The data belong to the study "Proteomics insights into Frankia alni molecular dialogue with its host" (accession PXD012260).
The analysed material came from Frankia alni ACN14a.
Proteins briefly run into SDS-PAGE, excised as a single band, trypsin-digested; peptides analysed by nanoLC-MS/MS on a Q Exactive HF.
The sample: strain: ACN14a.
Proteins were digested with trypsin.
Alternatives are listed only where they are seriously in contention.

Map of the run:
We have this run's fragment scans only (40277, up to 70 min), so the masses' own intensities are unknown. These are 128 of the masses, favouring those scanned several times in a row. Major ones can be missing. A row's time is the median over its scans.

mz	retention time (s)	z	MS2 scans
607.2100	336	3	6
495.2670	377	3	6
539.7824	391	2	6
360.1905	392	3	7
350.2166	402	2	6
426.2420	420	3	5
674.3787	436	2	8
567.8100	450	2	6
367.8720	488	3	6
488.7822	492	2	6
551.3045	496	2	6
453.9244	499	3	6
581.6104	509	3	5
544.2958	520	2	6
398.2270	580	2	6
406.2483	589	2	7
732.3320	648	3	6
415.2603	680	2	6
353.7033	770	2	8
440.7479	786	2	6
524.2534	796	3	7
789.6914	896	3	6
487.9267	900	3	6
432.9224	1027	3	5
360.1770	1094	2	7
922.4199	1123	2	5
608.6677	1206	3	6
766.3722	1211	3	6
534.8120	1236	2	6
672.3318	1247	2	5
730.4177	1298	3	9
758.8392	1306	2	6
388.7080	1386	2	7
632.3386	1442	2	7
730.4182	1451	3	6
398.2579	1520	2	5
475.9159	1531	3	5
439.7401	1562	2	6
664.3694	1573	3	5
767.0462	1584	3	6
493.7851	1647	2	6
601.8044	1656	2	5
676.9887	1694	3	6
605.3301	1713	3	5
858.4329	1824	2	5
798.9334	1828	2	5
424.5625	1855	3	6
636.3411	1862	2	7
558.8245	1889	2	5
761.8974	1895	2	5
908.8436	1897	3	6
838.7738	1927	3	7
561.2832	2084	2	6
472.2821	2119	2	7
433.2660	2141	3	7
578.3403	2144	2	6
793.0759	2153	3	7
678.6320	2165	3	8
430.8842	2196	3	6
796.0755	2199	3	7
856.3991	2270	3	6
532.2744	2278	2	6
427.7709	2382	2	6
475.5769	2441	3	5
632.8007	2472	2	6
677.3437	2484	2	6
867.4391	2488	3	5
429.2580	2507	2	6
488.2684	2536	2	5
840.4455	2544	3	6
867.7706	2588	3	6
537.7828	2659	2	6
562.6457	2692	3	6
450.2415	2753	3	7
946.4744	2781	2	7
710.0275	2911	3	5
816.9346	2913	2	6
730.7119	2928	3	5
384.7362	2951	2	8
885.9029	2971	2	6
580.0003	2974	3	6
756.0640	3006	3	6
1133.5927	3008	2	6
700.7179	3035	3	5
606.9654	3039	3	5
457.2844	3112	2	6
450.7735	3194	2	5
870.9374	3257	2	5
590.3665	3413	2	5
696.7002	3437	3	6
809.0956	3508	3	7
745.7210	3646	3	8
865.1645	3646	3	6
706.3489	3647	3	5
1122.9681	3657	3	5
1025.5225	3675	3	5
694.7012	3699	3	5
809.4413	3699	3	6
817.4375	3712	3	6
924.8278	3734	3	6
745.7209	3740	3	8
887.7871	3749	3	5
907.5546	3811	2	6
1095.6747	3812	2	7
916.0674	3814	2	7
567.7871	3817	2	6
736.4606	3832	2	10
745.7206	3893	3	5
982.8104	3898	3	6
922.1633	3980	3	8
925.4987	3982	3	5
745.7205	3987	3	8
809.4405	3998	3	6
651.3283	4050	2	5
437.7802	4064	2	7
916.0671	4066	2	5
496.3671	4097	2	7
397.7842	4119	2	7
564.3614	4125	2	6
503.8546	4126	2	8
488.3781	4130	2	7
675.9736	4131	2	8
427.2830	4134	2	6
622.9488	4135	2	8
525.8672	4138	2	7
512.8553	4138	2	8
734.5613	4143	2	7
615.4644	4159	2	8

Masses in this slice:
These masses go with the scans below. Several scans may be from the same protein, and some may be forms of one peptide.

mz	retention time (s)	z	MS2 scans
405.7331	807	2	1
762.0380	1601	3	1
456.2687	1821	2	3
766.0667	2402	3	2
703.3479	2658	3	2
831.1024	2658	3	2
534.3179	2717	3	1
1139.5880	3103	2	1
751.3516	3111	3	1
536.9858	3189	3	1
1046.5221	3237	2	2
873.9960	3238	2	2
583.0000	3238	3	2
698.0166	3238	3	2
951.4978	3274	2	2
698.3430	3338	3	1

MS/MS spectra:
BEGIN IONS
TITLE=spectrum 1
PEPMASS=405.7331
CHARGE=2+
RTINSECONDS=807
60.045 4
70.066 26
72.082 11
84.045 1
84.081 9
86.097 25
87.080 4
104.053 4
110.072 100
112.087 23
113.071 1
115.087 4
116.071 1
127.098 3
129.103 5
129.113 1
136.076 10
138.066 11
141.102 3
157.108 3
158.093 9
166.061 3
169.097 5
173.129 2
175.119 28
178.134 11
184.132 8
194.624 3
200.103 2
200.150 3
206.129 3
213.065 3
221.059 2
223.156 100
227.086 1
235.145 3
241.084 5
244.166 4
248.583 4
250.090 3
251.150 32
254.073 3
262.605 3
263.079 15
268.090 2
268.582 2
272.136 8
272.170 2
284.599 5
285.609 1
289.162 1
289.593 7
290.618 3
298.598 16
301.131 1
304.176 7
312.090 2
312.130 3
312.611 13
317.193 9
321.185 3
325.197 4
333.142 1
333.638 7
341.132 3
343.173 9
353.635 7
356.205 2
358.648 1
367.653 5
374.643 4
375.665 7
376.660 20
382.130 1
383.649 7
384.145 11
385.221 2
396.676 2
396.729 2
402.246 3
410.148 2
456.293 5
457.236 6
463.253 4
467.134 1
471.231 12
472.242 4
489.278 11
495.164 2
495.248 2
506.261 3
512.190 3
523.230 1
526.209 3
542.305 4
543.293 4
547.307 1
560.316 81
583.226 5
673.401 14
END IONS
Fragment assignments: 223.156 a2, 110.072 imm. H, 560.316 y6, 251.150 b2, 175.119 y1, 86.097 imm. L/I, 112.087 imm. R-NH3, 673.401 y7, 489.278 y5, 158.093 y1-NH3, 272.136 y3-NH3, 304.176 b3-H2O, 543.293 y6-NH3, 60.045 imm. S, 542.305 y6-H2O, 402.246 y4, 157.108 y1-H2O, 385.221 y4-NH3, 396.729 p-H2O^2, 289.162 y3, 129.113 imm. R
Sequence: HIASLGGR, 99%
From: Valine dehydrogenase (ValDH) (vdh, Q0RUC9)

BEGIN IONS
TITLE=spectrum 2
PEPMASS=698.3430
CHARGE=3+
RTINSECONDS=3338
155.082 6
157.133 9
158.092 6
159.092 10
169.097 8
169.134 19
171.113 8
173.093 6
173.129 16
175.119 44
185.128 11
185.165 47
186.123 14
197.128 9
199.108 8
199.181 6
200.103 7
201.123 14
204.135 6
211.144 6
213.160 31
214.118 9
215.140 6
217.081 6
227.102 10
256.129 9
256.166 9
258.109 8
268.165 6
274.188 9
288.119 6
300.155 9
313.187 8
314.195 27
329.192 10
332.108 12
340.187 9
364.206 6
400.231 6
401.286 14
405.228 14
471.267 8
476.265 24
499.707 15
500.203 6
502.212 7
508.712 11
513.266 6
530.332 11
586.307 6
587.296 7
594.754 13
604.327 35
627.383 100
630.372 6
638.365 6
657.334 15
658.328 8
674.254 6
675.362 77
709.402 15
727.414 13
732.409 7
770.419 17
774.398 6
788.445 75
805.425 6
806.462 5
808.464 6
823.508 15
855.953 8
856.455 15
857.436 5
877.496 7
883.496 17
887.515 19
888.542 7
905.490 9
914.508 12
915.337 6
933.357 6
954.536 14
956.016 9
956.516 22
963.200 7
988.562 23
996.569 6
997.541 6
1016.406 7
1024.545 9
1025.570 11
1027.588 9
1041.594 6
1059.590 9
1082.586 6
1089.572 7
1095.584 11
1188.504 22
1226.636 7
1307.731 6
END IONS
Fragment assignments: 675.362 y6, 788.445 y7, 175.119 y1, 604.327 y5, 476.265 y4, 988.562 y9, 1188.504 b13-H2O, 887.515 y8, 405.228 y3, 332.108 b3, 274.188 y2, 1059.590 y10, 313.187 internal-LAQ, 658.328 y6-NH3, 1016.406 b11-H2O, 587.296 y5-NH3, 502.212 b5, 217.081 b2, 674.254 b7, 1041.594 y10-H2O, 158.092 y1-NH3
Sequence: TN(deam)DVAGDGTTTATVLAQAMVR, 98%
From: Chaperonin GroEL 1 (groEL1, Q0RRL9)

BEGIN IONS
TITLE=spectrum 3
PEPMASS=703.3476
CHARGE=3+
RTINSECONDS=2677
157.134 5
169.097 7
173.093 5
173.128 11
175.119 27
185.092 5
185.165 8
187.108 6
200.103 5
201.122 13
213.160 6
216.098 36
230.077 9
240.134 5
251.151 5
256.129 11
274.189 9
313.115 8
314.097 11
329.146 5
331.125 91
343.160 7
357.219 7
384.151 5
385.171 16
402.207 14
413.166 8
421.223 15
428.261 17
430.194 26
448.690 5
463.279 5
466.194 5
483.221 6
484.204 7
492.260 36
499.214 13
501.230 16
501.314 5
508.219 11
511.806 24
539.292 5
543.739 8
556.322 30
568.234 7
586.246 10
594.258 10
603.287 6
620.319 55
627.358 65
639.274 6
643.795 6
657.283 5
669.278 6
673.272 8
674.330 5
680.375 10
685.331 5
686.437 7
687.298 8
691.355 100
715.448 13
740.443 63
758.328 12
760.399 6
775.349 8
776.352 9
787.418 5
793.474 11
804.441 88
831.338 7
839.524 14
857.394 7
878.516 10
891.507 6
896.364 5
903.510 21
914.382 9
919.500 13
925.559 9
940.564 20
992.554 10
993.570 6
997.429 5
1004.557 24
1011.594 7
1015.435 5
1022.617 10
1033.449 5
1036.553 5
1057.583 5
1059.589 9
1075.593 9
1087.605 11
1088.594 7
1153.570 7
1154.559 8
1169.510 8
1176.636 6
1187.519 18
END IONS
Fragment assignments: 691.355 y6, 331.125 b3, 804.441 y7, 627.358 y6-CH4SO, 740.443 y7-CH4SO, 620.319 y5, 216.098 b2, 492.260 y4, 556.322 y5-CH4SO, 175.119 y1, 430.194 b4, 1004.557 y9, 903.510 y8, 940.564 y9-CH4SO, 1187.519 b13-H2O, 428.261 y4-CH4SO, 501.230 b5, 421.223 y3, 201.122 internal-TV, 314.097 b3-NH3, 173.128 internal-TV-CO, 1075.593 y10, 230.077 internal-ND, 274.189 y2, 914.382 b10-H2O, 413.166 b4-NH3, 185.165 internal-VL-CO, 313.115 b3-H2O, 484.204 b5-NH3, 343.160 internal-DVAG, 1011.594 y10-CH4SO, 483.221 b5-H2O, 603.287 y5-NH3, 1176.636 y11, 213.160 internal-VL, 787.418 y7-NH3, 674.330 y6-NH3, 173.093 internal-TA, 1015.435 b11-H2O, 1057.583 y10-H2O, 1033.449 b11, 200.103 internal-AQ, 329.146 internal-NDV
Sequence: TNDVAGDGTTTATVLAQAM(ox)VR, 99%
From: Chaperonin GroEL 1 (groEL1, Q0RRL9)

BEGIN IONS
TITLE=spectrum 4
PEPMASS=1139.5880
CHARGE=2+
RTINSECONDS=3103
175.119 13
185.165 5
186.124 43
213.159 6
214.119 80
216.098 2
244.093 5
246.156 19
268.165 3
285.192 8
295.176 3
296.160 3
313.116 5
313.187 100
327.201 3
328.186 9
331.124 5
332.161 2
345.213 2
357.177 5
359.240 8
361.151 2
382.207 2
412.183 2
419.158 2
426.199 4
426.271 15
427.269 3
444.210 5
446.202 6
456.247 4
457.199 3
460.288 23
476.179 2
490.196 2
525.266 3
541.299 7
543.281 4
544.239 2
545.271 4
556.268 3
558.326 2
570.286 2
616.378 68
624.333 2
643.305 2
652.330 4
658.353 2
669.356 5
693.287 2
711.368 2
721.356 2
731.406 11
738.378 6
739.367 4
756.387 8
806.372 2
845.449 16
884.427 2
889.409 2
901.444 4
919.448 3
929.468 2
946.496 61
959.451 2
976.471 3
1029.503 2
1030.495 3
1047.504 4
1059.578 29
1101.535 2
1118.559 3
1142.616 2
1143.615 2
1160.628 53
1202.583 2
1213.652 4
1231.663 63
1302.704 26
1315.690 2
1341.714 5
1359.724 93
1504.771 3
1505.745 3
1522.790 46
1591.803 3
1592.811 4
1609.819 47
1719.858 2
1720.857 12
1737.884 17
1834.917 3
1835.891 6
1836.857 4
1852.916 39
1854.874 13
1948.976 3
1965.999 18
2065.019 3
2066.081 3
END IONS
Fragment assignments: 313.187 b3, 1359.724 y14, 214.119 b2, 616.378 y6, 1231.663 y12, 946.496 y9, 1160.628 y11, 1609.819 y16, 1522.790 y15, 186.124 a2, 1852.916 y18, 1059.578 y10, 1302.704 y13, 460.288 y4, 246.156 y2, 1965.999 y19, 1737.884 y17, 845.449 y8, 426.271 b4, 175.119 y1, 1720.857 y17-NH3, 731.406 y7, 328.186 internal-VID, 359.240 y3, 756.387 b7, 285.192 a3, 541.299 b5, 213.159 internal-VI, 1835.891 y18-NH3, 738.378 b7-H2O, 669.356 b6, 357.177 internal-IDQ, 331.124 internal-DQS, 244.093 internal-DQ, 444.210 internal-IDQS, 1341.714 y14-H2O, 313.116 internal-DQS-H2O, 185.165 internal-VI-CO, 1592.811 y16-H2O isotope, 1047.504 b10, 456.247 internal-VIDQ, 739.367 b7-NH3, 652.330 b6-NH3, 901.444 b8-H2O, 1213.652 y12-H2O, 1948.976 y19-NH3, 296.160 b3-NH3, 1591.803 y16-H2O, 1504.771 y15-H2O, 295.176 b3-H2O, 976.471 b9, 1118.559 b11, 919.448 b8, 216.098 internal-QS, 1719.858 y17-H2O, 959.451 b9-NH3, 1143.615 y11-H2O isotope, 1142.616 y11-H2O, 929.468 y9-NH3, 1029.503 b10-H2O
Sequence: NVVIDQSYGAATITNDGVTIAR, 99%
From: Chaperonin GroEL 1 (groEL1, Q0RRL9)

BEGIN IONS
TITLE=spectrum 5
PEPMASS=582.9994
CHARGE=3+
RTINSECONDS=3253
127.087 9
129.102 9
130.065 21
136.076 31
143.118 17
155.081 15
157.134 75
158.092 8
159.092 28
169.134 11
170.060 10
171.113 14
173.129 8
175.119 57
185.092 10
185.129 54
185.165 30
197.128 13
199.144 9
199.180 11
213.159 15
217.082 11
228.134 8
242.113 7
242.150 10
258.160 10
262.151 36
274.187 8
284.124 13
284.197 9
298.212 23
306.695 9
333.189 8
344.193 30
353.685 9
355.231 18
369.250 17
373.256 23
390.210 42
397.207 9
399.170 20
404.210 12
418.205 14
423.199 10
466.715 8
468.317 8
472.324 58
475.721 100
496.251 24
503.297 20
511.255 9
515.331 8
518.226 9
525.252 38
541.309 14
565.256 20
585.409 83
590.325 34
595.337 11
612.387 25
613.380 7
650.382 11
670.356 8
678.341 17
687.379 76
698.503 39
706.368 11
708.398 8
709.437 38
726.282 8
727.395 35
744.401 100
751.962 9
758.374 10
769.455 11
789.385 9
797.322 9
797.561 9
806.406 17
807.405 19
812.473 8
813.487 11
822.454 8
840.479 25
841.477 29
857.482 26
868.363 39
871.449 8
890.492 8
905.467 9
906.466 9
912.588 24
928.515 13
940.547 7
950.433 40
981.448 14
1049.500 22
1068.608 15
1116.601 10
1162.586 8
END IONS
Fragment assignments: 744.401 y8, 687.379 y7, 157.134 a2, 175.119 y1, 185.129 b2, 390.210 y4, 590.325 y6, 136.076 imm. Y, 344.193 y7^2, 857.482 y9, 298.212 b3, 503.297 y5, 369.250 b4, 928.515 y10, 1116.601 y12, 242.150 internal-ALG, 284.197 internal-IAV, 890.492 b9, 333.189 y3, 670.356 y7-NH3, 158.092 y1-NH3, 228.134 internal-LGG, 468.317 b5, 242.113 internal-GPS
Sequence: AIIAVYSTALGPSLGGTR, 99%
From: Valine dehydrogenase (ValDH) (vdh, Q0RUC9)

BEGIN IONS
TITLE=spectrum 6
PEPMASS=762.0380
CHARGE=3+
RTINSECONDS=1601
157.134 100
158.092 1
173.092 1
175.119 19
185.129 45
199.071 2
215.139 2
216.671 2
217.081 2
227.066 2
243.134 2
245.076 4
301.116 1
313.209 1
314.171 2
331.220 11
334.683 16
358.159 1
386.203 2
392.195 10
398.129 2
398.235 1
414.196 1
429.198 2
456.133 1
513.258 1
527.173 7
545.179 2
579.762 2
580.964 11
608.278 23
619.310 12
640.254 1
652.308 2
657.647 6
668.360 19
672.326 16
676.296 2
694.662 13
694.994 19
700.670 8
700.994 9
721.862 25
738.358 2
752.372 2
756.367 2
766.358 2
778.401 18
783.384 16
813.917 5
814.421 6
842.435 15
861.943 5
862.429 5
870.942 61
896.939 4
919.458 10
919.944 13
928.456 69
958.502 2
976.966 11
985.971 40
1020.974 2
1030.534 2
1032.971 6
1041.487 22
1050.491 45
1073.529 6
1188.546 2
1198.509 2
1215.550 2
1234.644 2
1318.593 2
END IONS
Fragment assignments: no assignments
Sequence: unknown

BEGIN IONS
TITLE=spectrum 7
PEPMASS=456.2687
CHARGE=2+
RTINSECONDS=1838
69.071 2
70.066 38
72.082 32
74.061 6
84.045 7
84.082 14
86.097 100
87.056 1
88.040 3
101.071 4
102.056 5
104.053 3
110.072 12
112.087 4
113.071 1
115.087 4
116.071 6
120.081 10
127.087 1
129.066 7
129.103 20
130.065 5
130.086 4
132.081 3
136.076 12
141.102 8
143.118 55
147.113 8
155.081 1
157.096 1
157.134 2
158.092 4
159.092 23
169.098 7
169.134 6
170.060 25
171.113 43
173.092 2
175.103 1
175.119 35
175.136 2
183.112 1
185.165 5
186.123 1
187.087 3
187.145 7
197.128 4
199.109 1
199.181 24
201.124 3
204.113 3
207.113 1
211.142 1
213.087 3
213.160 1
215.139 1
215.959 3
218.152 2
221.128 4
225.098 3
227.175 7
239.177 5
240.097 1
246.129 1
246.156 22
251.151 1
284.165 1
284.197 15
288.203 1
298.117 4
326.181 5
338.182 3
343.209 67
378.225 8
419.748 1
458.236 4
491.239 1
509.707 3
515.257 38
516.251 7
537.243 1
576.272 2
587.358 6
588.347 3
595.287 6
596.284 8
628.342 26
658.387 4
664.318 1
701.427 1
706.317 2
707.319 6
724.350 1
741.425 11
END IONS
Fragment assignments: 86.097 imm. L/I, 343.209 y3, 143.118 a2, 171.113 b2, 70.066 imm. P, 515.257 y5, 175.119 y1, 72.082 imm. V, 628.342 y6, 199.181 internal-II-CO, 246.156 y2, 284.197 b3, 741.425 y7, 141.102 internal-PA-CO, 169.098 internal-PA, 227.175 internal-II, 326.181 y3-NH3, 185.165 internal-VI-CO, 158.092 y1-NH3, 112.087 imm. R-NH3, 458.236 y4, 88.040 imm. D, 213.087 internal-DP, 213.160 internal-VI
Sequence: AVIIGDPAR, 99%
From: Valine dehydrogenase (ValDH) (vdh, Q0RUC9)

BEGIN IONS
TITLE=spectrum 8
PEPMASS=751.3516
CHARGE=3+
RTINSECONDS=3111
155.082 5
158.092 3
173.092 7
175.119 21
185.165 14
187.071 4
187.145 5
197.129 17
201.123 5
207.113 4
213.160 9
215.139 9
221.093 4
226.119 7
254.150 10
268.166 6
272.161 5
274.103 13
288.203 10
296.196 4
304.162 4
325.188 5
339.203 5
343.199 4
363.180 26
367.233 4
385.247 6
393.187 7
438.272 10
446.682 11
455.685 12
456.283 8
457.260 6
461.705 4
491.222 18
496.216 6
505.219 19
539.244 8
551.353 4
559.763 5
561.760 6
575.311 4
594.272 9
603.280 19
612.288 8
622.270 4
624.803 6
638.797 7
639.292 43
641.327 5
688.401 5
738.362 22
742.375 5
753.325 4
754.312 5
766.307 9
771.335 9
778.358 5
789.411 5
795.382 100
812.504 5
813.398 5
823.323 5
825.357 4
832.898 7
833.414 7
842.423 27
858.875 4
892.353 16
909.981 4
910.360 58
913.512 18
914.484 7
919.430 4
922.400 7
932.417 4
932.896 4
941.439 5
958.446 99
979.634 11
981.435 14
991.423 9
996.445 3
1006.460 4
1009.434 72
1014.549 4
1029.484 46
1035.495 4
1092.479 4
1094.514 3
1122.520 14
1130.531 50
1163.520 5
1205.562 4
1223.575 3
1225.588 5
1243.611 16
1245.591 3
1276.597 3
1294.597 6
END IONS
Fragment assignments: 795.382 y7, 958.446 y8, 1009.434 b12, 910.360 b11, 1130.531 y10, 1029.484 y9, 639.292 y5, 363.180 y3, 738.362 y6, 175.119 y1, 603.280 b14-H2O^2, 505.219 b12^2, 197.129 internal-LT-H2O, 1243.611 y11, 892.353 b11-H2O, 981.435 a12, 1122.520 b13, 185.165 internal-VL-CO, 455.685 b11^2, 446.682 b11-H2O^2, 215.139 internal-LT, 991.423 b12-H2O, 766.307 b9, 213.160 internal-VL, 612.288 b14^2, 173.092 internal-TA, 393.187 b4, 638.797 b15-H2O^2, 385.247 internal-VLTA, 1294.597 b15, 496.216 b12-H2O^2, 561.760 b13^2, 1225.588 y11-H2O, 778.358 y7-NH3, 187.145 internal-LT-CO, 155.082 internal-TA-H2O, 221.093 internal-YG, 622.270 y5-NH3, 1205.562 b14-H2O, 187.071 internal-EG, 158.092 y1-NH3, 1276.597 b15-H2O, 1223.575 b14
Sequence: SPAHGGSGDSGVLTAYGVFEGMR, 99%
From: Valine dehydrogenase (ValDH) (vdh, Q0RUC9)

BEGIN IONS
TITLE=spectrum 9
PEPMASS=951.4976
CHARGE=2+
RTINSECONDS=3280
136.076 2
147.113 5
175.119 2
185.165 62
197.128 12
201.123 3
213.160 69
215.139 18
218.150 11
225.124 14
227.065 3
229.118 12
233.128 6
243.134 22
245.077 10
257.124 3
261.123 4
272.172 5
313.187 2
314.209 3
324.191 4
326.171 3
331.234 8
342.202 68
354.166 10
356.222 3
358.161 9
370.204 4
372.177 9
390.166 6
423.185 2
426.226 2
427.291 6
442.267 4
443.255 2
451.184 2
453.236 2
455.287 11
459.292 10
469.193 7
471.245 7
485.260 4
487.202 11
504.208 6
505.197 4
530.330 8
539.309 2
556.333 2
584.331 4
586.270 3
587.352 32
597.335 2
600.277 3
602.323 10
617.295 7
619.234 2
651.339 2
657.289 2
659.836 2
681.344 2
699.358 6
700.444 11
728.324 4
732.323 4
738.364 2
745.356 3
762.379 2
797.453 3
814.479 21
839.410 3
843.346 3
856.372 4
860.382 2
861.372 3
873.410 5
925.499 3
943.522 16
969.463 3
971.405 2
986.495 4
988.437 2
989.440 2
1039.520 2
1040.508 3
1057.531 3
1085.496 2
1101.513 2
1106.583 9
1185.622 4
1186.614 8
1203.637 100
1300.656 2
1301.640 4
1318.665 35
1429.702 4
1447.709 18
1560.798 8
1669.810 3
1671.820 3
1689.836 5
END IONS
Fragment assignments: 1203.637 y11, 213.160 b2, 342.202 b3, 185.165 a2, 1318.665 y12, 587.352 y6, 243.134 internal-EL, 814.479 y8, 1447.709 y13, 215.139 internal-EL-CO, 943.522 y9, 225.124 internal-EL-H2O, 229.118 internal-VE, 487.202 internal-ELED, 455.287 b4, 218.150 y2, 245.077 internal-ED, 602.323 y11^2, 459.292 y4, 354.166 internal-ELE-H2O, 1106.583 y10, 372.177 internal-ELE, 358.161 internal-LED, 331.234 y3, 1560.798 y14, 530.330 y5, 1186.614 y11-NH3, 471.245 internal-VELE, 617.295 internal-PYENL, 504.208 internal-PYEN, 390.166 internal-PYE, 699.358 b6, 427.291 a4, 233.128 internal-PY-CO, 147.113 y1, 1689.836 y15, 584.331 b5, 324.191 b3-H2O, 1429.702 y13-H2O, 1301.640 y12-NH3, 261.123 internal-PY, 505.197 internal-EDPY, 1185.622 y11-H2O, 442.267 y4-NH3, 227.065 internal-ED-H2O, 1671.820 y15-H2O, 201.123 y2-NH3, 314.209 a3, 257.124 internal-GAQ, 797.453 y8-NH3, 136.076 imm. Y, 659.836 y12^2, 556.333 a5, 1300.656 y12-H2O, 681.344 b6-H2O, 313.187 internal-AQL
Sequence: LVELEDPYENLGAQLAK, 99%
From: Chaperonin GroEL 1 (groEL1, Q0RRL9)

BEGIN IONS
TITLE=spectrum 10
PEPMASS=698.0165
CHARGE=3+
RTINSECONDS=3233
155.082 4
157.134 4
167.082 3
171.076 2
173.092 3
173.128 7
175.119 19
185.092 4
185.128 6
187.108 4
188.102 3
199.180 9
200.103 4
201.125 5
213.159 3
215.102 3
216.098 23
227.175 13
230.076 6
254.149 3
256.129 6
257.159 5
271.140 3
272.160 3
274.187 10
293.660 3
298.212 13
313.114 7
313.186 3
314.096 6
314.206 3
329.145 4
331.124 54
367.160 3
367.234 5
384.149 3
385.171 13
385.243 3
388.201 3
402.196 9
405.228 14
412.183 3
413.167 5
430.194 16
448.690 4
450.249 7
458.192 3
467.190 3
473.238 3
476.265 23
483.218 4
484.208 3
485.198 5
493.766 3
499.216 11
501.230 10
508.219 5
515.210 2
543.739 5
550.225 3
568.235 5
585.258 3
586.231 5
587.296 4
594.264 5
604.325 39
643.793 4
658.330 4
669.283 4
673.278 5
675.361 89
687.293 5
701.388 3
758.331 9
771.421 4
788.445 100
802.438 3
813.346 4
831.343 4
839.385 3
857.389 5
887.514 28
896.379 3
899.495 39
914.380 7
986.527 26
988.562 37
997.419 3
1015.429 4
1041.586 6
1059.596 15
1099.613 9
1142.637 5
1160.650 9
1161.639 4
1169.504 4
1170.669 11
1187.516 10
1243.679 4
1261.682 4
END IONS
Relative to scan 2, the neutral mass is about 0.98 Da lighter. The peaks in common include that scan's y3, y4, y5, y6, y7, y8, y9 and y10. Shifted by that mass: that scan's b2 to 216.098, b3 to 331.124, b5 to 501.230, b7 to 673.278.
Fragment assignments: 788.445 y7, 675.361 y6, 331.124 b3, 604.325 y5, 988.562 y9, 887.514 y8, 476.265 y4, 216.098 b2, 175.119 y1, 430.194 b4, 1059.596 y10, 405.228 y3, 274.187 y2, 501.230 b5, 1187.516 b13-H2O, 1160.650 y11, 402.196 a4, 173.128 internal-TV-CO, 313.114 b3-H2O, 914.380 b10-H2O, 230.076 internal-ND, 314.096 b3-NH3, 1041.586 y10-H2O, 185.128 internal-LA, 413.167 b4-NH3, 673.278 b7, 201.125 internal-TV, 1142.637 y11-H2O, 257.159 y2-NH3, 483.218 b5-H2O, 200.103 internal-AQ, 157.134 internal-LA-CO, 831.343 b9, 1015.429 b11-H2O, 1261.682 y12, 155.082 internal-TA-H2O, 187.108 internal-DV-CO, 658.330 y6-NH3, 587.296 y5-NH3, 329.145 internal-NDV, 771.421 y7-NH3, 1243.679 y12-H2O, 385.243 internal-ATVL, 173.092 internal-TA, 272.160 internal-ATV, 314.206 internal-TVL, 271.140 internal-AQA, 412.183 b4-H2O, 484.208 b5-NH3, 215.102 internal-DV, 254.149 internal-ATV-H2O, 388.201 y3-NH3, 213.159 internal-VL, 313.186 internal-LAQ, 188.102 a2, 473.238 a5
Sequence: TNDVAGDGTTTATVLAQAMVR, 99%
From: Chaperonin GroEL 1 (groEL1, Q0RRL9)

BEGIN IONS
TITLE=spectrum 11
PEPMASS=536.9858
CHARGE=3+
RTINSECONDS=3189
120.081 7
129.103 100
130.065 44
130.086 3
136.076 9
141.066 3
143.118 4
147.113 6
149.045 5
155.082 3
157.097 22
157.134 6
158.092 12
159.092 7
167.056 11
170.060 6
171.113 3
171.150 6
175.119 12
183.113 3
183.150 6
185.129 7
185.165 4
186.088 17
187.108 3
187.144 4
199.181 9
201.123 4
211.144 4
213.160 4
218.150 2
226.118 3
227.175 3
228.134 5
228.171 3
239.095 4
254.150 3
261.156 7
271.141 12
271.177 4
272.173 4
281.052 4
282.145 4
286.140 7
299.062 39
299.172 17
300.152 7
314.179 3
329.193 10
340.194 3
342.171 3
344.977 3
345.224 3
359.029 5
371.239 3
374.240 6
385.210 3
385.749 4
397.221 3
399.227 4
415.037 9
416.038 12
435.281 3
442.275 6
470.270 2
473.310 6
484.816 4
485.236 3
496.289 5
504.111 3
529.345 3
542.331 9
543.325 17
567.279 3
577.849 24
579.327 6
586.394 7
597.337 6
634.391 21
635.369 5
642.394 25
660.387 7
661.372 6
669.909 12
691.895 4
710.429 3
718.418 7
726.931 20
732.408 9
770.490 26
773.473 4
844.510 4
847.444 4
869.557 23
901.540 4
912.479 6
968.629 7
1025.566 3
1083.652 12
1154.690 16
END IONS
Fragment assignments: 129.103 a2, 770.490 y7, 642.394 y6, 577.849 y11^2, 869.557 y8, 157.097 b2, 634.391 y12^2, 726.931 y14^2, 543.325 y5, 186.088 internal-NA, 299.172 internal-NAL, 1154.690 y11, 158.092 y1-NH3, 271.141 b3, 175.119 y1, 1083.652 y10, 669.909 y13^2, 329.193 y3, 542.331 y10^2, 286.140 internal-ADV, 185.129 internal-AL, 660.387 b14-H2O^2, 718.418 y14-NH3^2, 968.629 y9, 442.275 y4, 157.134 internal-AL-CO, 399.227 internal-LADV, 143.118 internal-IG-CO, 385.749 y7^2, 272.173 y2, 484.816 y9^2, 201.123 internal-VT, 228.171 internal-VK, 435.281 y8^2, 171.113 internal-IG, 183.113 internal-VT-H2O, 385.210 internal-ADVV, 155.082 internal-GP
Sequence: GVNALADVVKVTIGPR, 99%
From: Chaperonin GroEL 1 (groEL1, Q0RRL9)

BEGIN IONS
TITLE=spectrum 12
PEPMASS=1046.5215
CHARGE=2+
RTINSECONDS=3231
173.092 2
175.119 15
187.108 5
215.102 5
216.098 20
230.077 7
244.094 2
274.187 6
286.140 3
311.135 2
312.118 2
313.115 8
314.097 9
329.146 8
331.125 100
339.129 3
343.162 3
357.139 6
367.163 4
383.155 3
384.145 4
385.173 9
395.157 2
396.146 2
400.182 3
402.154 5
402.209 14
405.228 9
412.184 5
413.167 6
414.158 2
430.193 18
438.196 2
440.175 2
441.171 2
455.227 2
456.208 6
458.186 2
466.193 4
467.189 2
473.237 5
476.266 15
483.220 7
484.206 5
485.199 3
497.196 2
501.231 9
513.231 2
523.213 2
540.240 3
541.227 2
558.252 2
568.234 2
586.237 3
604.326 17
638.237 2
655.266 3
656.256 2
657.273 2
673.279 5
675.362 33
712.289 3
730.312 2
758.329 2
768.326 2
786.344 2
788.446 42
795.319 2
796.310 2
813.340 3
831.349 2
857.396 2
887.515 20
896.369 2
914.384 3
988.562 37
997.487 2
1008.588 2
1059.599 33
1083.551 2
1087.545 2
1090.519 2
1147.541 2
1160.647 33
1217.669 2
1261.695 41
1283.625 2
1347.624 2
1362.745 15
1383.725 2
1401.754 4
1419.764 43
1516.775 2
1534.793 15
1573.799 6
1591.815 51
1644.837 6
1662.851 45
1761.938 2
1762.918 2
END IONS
Same neutral mass as scan 10, at another charge and at about the same time. Shared peaks include that scan's y5, y6, y7, y8, y9, y10, y11 and y12.
Fragment assignments: 331.125 b3, 1591.815 y16, 1662.851 y17, 1419.764 y14, 788.446 y7, 1261.695 y12, 988.562 y9, 1160.647 y11, 1059.599 y10, 675.362 y6, 216.098 b2, 887.515 y8, 430.193 b4, 604.326 y5, 1534.793 y15, 1362.745 y13, 175.119 y1, 476.266 y4, 501.231 b5, 314.097 b3-NH3, 405.228 y3, 313.115 b3-H2O, 329.146 internal-NDV, 230.077 internal-ND, 483.220 b5-H2O, 1573.799 y16-H2O, 413.167 b4-NH3, 274.187 y2, 1644.837 y17-H2O, 215.102 internal-DV, 484.206 b5-NH3, 673.279 b7, 412.184 b4-H2O, 473.237 a5, 187.108 internal-DV-CO, 1401.754 y14-H2O, 813.340 b9-H2O, 400.182 internal-NDVA, 286.140 internal-DVA, 712.289 b8-H2O, 655.266 b7-H2O, 540.240 b6-H2O, 343.162 internal-DVAG, 914.384 b10-H2O, 558.252 b6, 656.256 b7-NH3, 173.092 internal-TA, 1516.775 y15-H2O, 831.349 b9, 541.227 b6-NH3, 244.094 internal-AGD
Sequence: TNDVAGDGTTTATVLAQAMVR, 99%
From: Chaperonin GroEL 1 (groEL1, Q0RRL9)

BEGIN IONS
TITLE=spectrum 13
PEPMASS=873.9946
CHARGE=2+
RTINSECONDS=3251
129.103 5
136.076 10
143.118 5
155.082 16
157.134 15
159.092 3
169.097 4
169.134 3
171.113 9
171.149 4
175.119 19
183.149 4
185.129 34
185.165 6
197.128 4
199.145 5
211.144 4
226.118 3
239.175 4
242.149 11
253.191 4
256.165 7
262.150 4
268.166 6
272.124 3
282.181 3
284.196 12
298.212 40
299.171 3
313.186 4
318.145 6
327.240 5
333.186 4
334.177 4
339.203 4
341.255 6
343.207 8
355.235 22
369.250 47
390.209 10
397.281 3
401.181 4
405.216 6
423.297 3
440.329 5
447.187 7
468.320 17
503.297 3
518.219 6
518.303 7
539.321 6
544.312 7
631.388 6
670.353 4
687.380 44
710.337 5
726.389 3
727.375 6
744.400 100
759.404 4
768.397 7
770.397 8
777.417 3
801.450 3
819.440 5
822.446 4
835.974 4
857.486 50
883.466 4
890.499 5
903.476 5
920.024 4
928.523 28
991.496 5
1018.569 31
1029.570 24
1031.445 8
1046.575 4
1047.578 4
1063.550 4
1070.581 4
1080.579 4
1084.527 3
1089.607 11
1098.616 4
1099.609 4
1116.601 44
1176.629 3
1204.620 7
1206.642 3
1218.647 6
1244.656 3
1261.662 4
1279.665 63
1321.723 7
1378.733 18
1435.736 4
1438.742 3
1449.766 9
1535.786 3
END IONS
The same neutral mass as scan 5, at another charge and at about the same time. The peaks in common include that scan's y3, y4, y5, y7, y8, y9, y10 and y12.
Fragment assignments: 744.400 y8, 1279.665 y13, 857.486 y9, 369.250 b4, 1116.601 y12, 687.380 y7, 298.212 b3, 185.129 b2, 928.523 y10, 1029.570 y11, 175.119 y1, 1378.733 y14, 468.320 b5, 155.082 internal-GP, 157.134 a2, 284.196 internal-IAV, 136.076 imm. Y, 390.209 y4, 1449.766 y15, 171.113 internal-AV, 341.255 a4, 727.375 y8-NH3, 268.166 internal-LGP, 631.388 b6, 143.118 internal-AV-CO, 890.499 b9, 334.177 internal-AVY, 339.203 internal-ALGP, 670.353 y7-NH3, 1261.662 y13-H2O, 333.186 y3, 503.297 y5, 397.281 internal-IIAV, 726.389 y8-H2O, 801.450 b8-H2O
Sequence: AIIAVYSTALGPSLGGTR, 99%
From: Valine dehydrogenase (ValDH) (vdh, Q0RUC9)
Probable co-eluting peptide: AAVALPAGPDAQGVLAAVR, 2+, precursor 874.00. Ions: 242.149 b3, 313.186 b4, 1218.647 b14, 1321.723 y14

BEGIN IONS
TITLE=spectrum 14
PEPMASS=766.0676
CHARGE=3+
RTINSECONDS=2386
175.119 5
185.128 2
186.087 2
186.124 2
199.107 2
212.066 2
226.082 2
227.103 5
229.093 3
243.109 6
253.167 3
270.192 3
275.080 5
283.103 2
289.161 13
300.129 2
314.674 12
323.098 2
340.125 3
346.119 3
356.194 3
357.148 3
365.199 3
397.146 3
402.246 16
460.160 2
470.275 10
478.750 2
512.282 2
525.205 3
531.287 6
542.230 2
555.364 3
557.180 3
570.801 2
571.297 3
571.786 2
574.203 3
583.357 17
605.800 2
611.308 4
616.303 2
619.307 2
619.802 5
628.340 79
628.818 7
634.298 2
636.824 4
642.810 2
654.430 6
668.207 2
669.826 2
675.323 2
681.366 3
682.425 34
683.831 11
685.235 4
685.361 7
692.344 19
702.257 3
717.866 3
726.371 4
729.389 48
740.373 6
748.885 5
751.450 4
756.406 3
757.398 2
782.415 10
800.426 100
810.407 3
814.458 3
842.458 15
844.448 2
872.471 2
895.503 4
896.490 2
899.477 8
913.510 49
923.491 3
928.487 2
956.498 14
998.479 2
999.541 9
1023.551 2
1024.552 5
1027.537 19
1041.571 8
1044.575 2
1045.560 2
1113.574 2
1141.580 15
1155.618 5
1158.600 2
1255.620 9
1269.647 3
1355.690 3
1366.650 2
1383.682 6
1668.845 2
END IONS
Fragment assignments: 800.426 y8, 628.340 y6, 913.510 y9, 729.389 y7, 682.425 b6, 692.344 b13^2, 1027.537 b10, 583.357 b5, 402.246 y4, 1141.580 b11, 842.458 b7, 956.498 b9, 289.161 y3, 314.674 y6^2, 683.831 b13-NH3^2, 470.275 b4, 782.415 y8-H2O, 1255.620 b12, 999.541 a10, 1041.571 y10, 899.477 b8, 654.430 a6, 531.287 y5, 740.373 b14-NH3^2, 1383.682 b13, 243.109 internal-NQ, 175.119 y1, 227.103 internal-PE, 748.885 b14^2, 1155.618 y11, 619.802 b12-NH3^2, 275.080 internal-C(cam)GG, 895.503 y9-H2O, 229.093 internal-NN, 346.119 internal-C(cam)GGA, 270.192 b2, 365.199 y7^2, 253.167 b2-NH3, 571.297 b11^2, 356.194 y7-H2O^2, 814.458 a7, 1269.647 y12, 1355.690 a13, 555.364 a5, 300.129 internal-ANN, 512.282 y10-H2O^2, 896.490 y9-NH3, 619.307 b12-H2O^2, 1366.650 b13-NH3, 185.128 internal-LA, 1023.551 y10-H2O, 186.087 internal-AN, 478.750 b9^2, 199.107 internal-TP, 1668.845 b16
Sequence: LRAEIVC(cam)GGANNQLATPEIGGR, 99%
From: Valine dehydrogenase (ValDH) (vdh, Q0RUC9)

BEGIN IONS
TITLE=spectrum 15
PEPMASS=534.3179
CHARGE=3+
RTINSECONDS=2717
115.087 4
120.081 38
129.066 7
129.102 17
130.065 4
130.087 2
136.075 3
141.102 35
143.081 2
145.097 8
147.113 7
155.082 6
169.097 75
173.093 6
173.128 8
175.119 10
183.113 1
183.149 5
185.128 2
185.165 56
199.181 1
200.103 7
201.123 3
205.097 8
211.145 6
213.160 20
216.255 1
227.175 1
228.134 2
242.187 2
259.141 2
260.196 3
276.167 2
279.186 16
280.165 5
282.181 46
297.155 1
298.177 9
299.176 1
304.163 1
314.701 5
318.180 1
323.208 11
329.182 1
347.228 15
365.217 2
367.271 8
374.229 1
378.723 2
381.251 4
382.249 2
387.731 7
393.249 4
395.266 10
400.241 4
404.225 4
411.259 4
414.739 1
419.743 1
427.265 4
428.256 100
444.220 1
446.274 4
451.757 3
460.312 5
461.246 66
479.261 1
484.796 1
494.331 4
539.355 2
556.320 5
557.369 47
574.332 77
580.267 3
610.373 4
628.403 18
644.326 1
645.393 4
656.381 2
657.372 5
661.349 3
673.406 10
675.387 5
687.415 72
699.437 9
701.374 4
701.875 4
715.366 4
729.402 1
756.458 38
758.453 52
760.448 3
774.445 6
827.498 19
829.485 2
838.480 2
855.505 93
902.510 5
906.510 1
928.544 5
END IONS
Fragment assignments: 574.332 b5, 557.369 y5, 282.181 internal-APL, 756.458 y8, 120.081 imm. F, 827.498 y9, 628.403 y6, 129.102 y1-H2O, 279.186 y5^2, 347.228 y3, 673.406 b6, 298.177 internal-PLS, 699.437 y7, 205.097 b2, 147.113 y1, 200.103 internal-AGA, 387.731 b7^2, 774.445 b7, 928.544 y10, 460.312 y4, 314.701 y6^2, 902.510 b9, 556.320 b5-H2O, 280.165 internal-PLS-H2O, 411.259 internal-PLSL, 446.274 b4, 427.265 internal-GLKQ, 451.757 b9^2, 260.196 y2, 130.087 y1-NH3, 378.723 b7-H2O^2, 539.355 y5-H2O, 242.187 y2-H2O, 656.381 b6-NH3, 414.739 b8-NH3^2, 318.180 b3, 329.182 internal-QVT, 297.155 internal-GAAP
Sequence: FGLKQVTAGAAPLSLK, 99%
From: Chaperonin GroEL 1 (groEL1, Q0RRL9)
Probable co-eluting peptide: VLPALLGQTR, 2+, precursor 534.33. Ions: 175.119 y1, 213.160 b2, 276.167 y2, 381.251 b4, 404.225 y3, 461.246 y4, 494.331 b5, 687.415 y6, 758.453 y7, 855.505 y8

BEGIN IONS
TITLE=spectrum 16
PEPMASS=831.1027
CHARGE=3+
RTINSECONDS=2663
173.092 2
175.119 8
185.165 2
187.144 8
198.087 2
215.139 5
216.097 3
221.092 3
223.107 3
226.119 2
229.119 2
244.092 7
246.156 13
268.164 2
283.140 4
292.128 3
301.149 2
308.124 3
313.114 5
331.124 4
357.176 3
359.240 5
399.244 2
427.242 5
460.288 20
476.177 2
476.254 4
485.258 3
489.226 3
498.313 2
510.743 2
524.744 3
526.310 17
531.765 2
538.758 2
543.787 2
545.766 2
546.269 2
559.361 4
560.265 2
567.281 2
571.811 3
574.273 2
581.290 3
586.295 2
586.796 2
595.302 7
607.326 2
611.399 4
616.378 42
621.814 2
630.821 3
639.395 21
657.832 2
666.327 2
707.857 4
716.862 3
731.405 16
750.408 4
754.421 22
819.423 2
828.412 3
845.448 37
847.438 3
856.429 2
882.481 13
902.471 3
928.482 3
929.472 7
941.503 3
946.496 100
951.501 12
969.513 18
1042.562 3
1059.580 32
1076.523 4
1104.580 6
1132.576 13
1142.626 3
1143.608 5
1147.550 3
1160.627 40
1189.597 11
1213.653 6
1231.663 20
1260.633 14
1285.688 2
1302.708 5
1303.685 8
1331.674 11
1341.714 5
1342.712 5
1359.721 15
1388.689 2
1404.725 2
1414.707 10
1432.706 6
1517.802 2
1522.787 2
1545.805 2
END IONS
Compared with scan 4, the neutral mass is about 213.12 Da heavier. Shared peaks include scan 4's y8, y9, y10, y11, y12, y13, y14 and y15. Shifted by that mass: that scan's b2 to 427.242 (b4 here), b3 to 526.310 (b5 here), b4 to 639.395 (b6 here), b5 to 754.421 (b7 here), b6 to 882.481 (b8 here).
Fragment assignments: 946.496 y9, 616.378 y6, 1160.627 y11, 845.448 y8, 1059.580 y10, 754.421 b7, 639.395 b6, 1231.663 y12, 460.288 y4, 969.513 b9, 526.310 b5, 731.405 y7, 1359.721 y14, 1260.633 b12, 1132.576 b10, 246.156 y2, 882.481 b8, 951.501 b9-H2O, 1189.597 b11, 1331.674 b13, 1414.707 b14-H2O, 1303.685 a13, 187.144 internal-TI-CO, 175.119 y1, 929.472 y9-NH3, 244.092 internal-DQ, 595.302 b11^2, 1104.580 a10, 1213.653 y12-H2O, 215.139 internal-TI, 1342.712 y14-H2O isotope, 1302.708 y13, 359.240 y3, 427.242 b4, 1143.608 y11-NH3, 1341.714 y14-H2O, 313.114 internal-DQS-H2O, 476.254 b9-H2O^2, 331.124 internal-DQS, 707.857 b14-H2O^2, 611.399 a6, 559.361 y5, 630.821 b12^2, 1042.562 y10-NH3, 716.862 b14^2, 485.258 b9^2, 308.124 internal-SYG, 928.482 y9-H2O, 357.176 internal-IDQ, 221.092 internal-YG, 1142.626 y11-H2O, 216.097 internal-QS, 571.811 y11-H2O^2, 292.128 internal-YGA, 173.092 internal-AT, 301.149 internal-GAAT, 586.796 b11-H2O^2 isotope, 1545.805 b15, 498.313 a5, 586.295 b11-H2O^2, 1522.787 y15, 621.814 b12-H2O^2, 399.244 a4, 229.119 internal-ID, 607.326 y12-H2O^2, 657.832 b13-NH3^2, 1517.802 a15, 198.087 internal-QS-H2O
Sequence: GRNVVIDQSYGAATITNDGVTIAR, 99%
From: Chaperonin GroEL 1 (groEL1, Q0RRL9)

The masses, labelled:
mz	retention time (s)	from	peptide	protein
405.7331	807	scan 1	HIASLGGR	vdh
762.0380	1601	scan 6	no label	-
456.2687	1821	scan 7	AVIIGDPAR	vdh
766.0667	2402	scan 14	LRAEIVC(cam)GGANNQLATPEIGGR	vdh
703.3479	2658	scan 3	TNDVAGDGTTTATVLAQAM(ox)VR	groEL1
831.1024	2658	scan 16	GRNVVIDQSYGAATITNDGVTIAR	groEL1
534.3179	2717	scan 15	FGLKQVTAGAAPLSLK	groEL1
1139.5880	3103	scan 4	NVVIDQSYGAATITNDGVTIAR	groEL1
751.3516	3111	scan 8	SPAHGGSGDSGVLTAYGVFEGMR	vdh
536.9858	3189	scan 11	GVNALADVVKVTIGPR	groEL1
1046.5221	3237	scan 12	TNDVAGDGTTTATVLAQAMVR	groEL1
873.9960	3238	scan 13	AIIAVYSTALGPSLGGTR	vdh
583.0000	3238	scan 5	AIIAVYSTALGPSLGGTR	vdh
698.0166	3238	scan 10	TNDVAGDGTTTATVLAQAMVR	groEL1
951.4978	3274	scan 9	LVELEDPYENLGAQLAK	groEL1
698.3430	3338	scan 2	TN(deam)DVAGDGTTTATVLAQAMVR	groEL1

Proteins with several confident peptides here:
- Scans 1, 5, 7, 8, 13 and 14: 5 peptides of Valine dehydrogenase (ValDH) (vdh, Q0RUC9). These scans cover residues 26-43, 80-88, 101-108, 136-158 and 252-273 of its 356 residues.
- Scans 2, 3, 4, 9, 10, 11, 12, 15 and 16: 6 peptides of Chaperonin GroEL 1 (groEL1, Q0RRL9). These scans cover residues 18-74 and 80-116 of its 550 residues.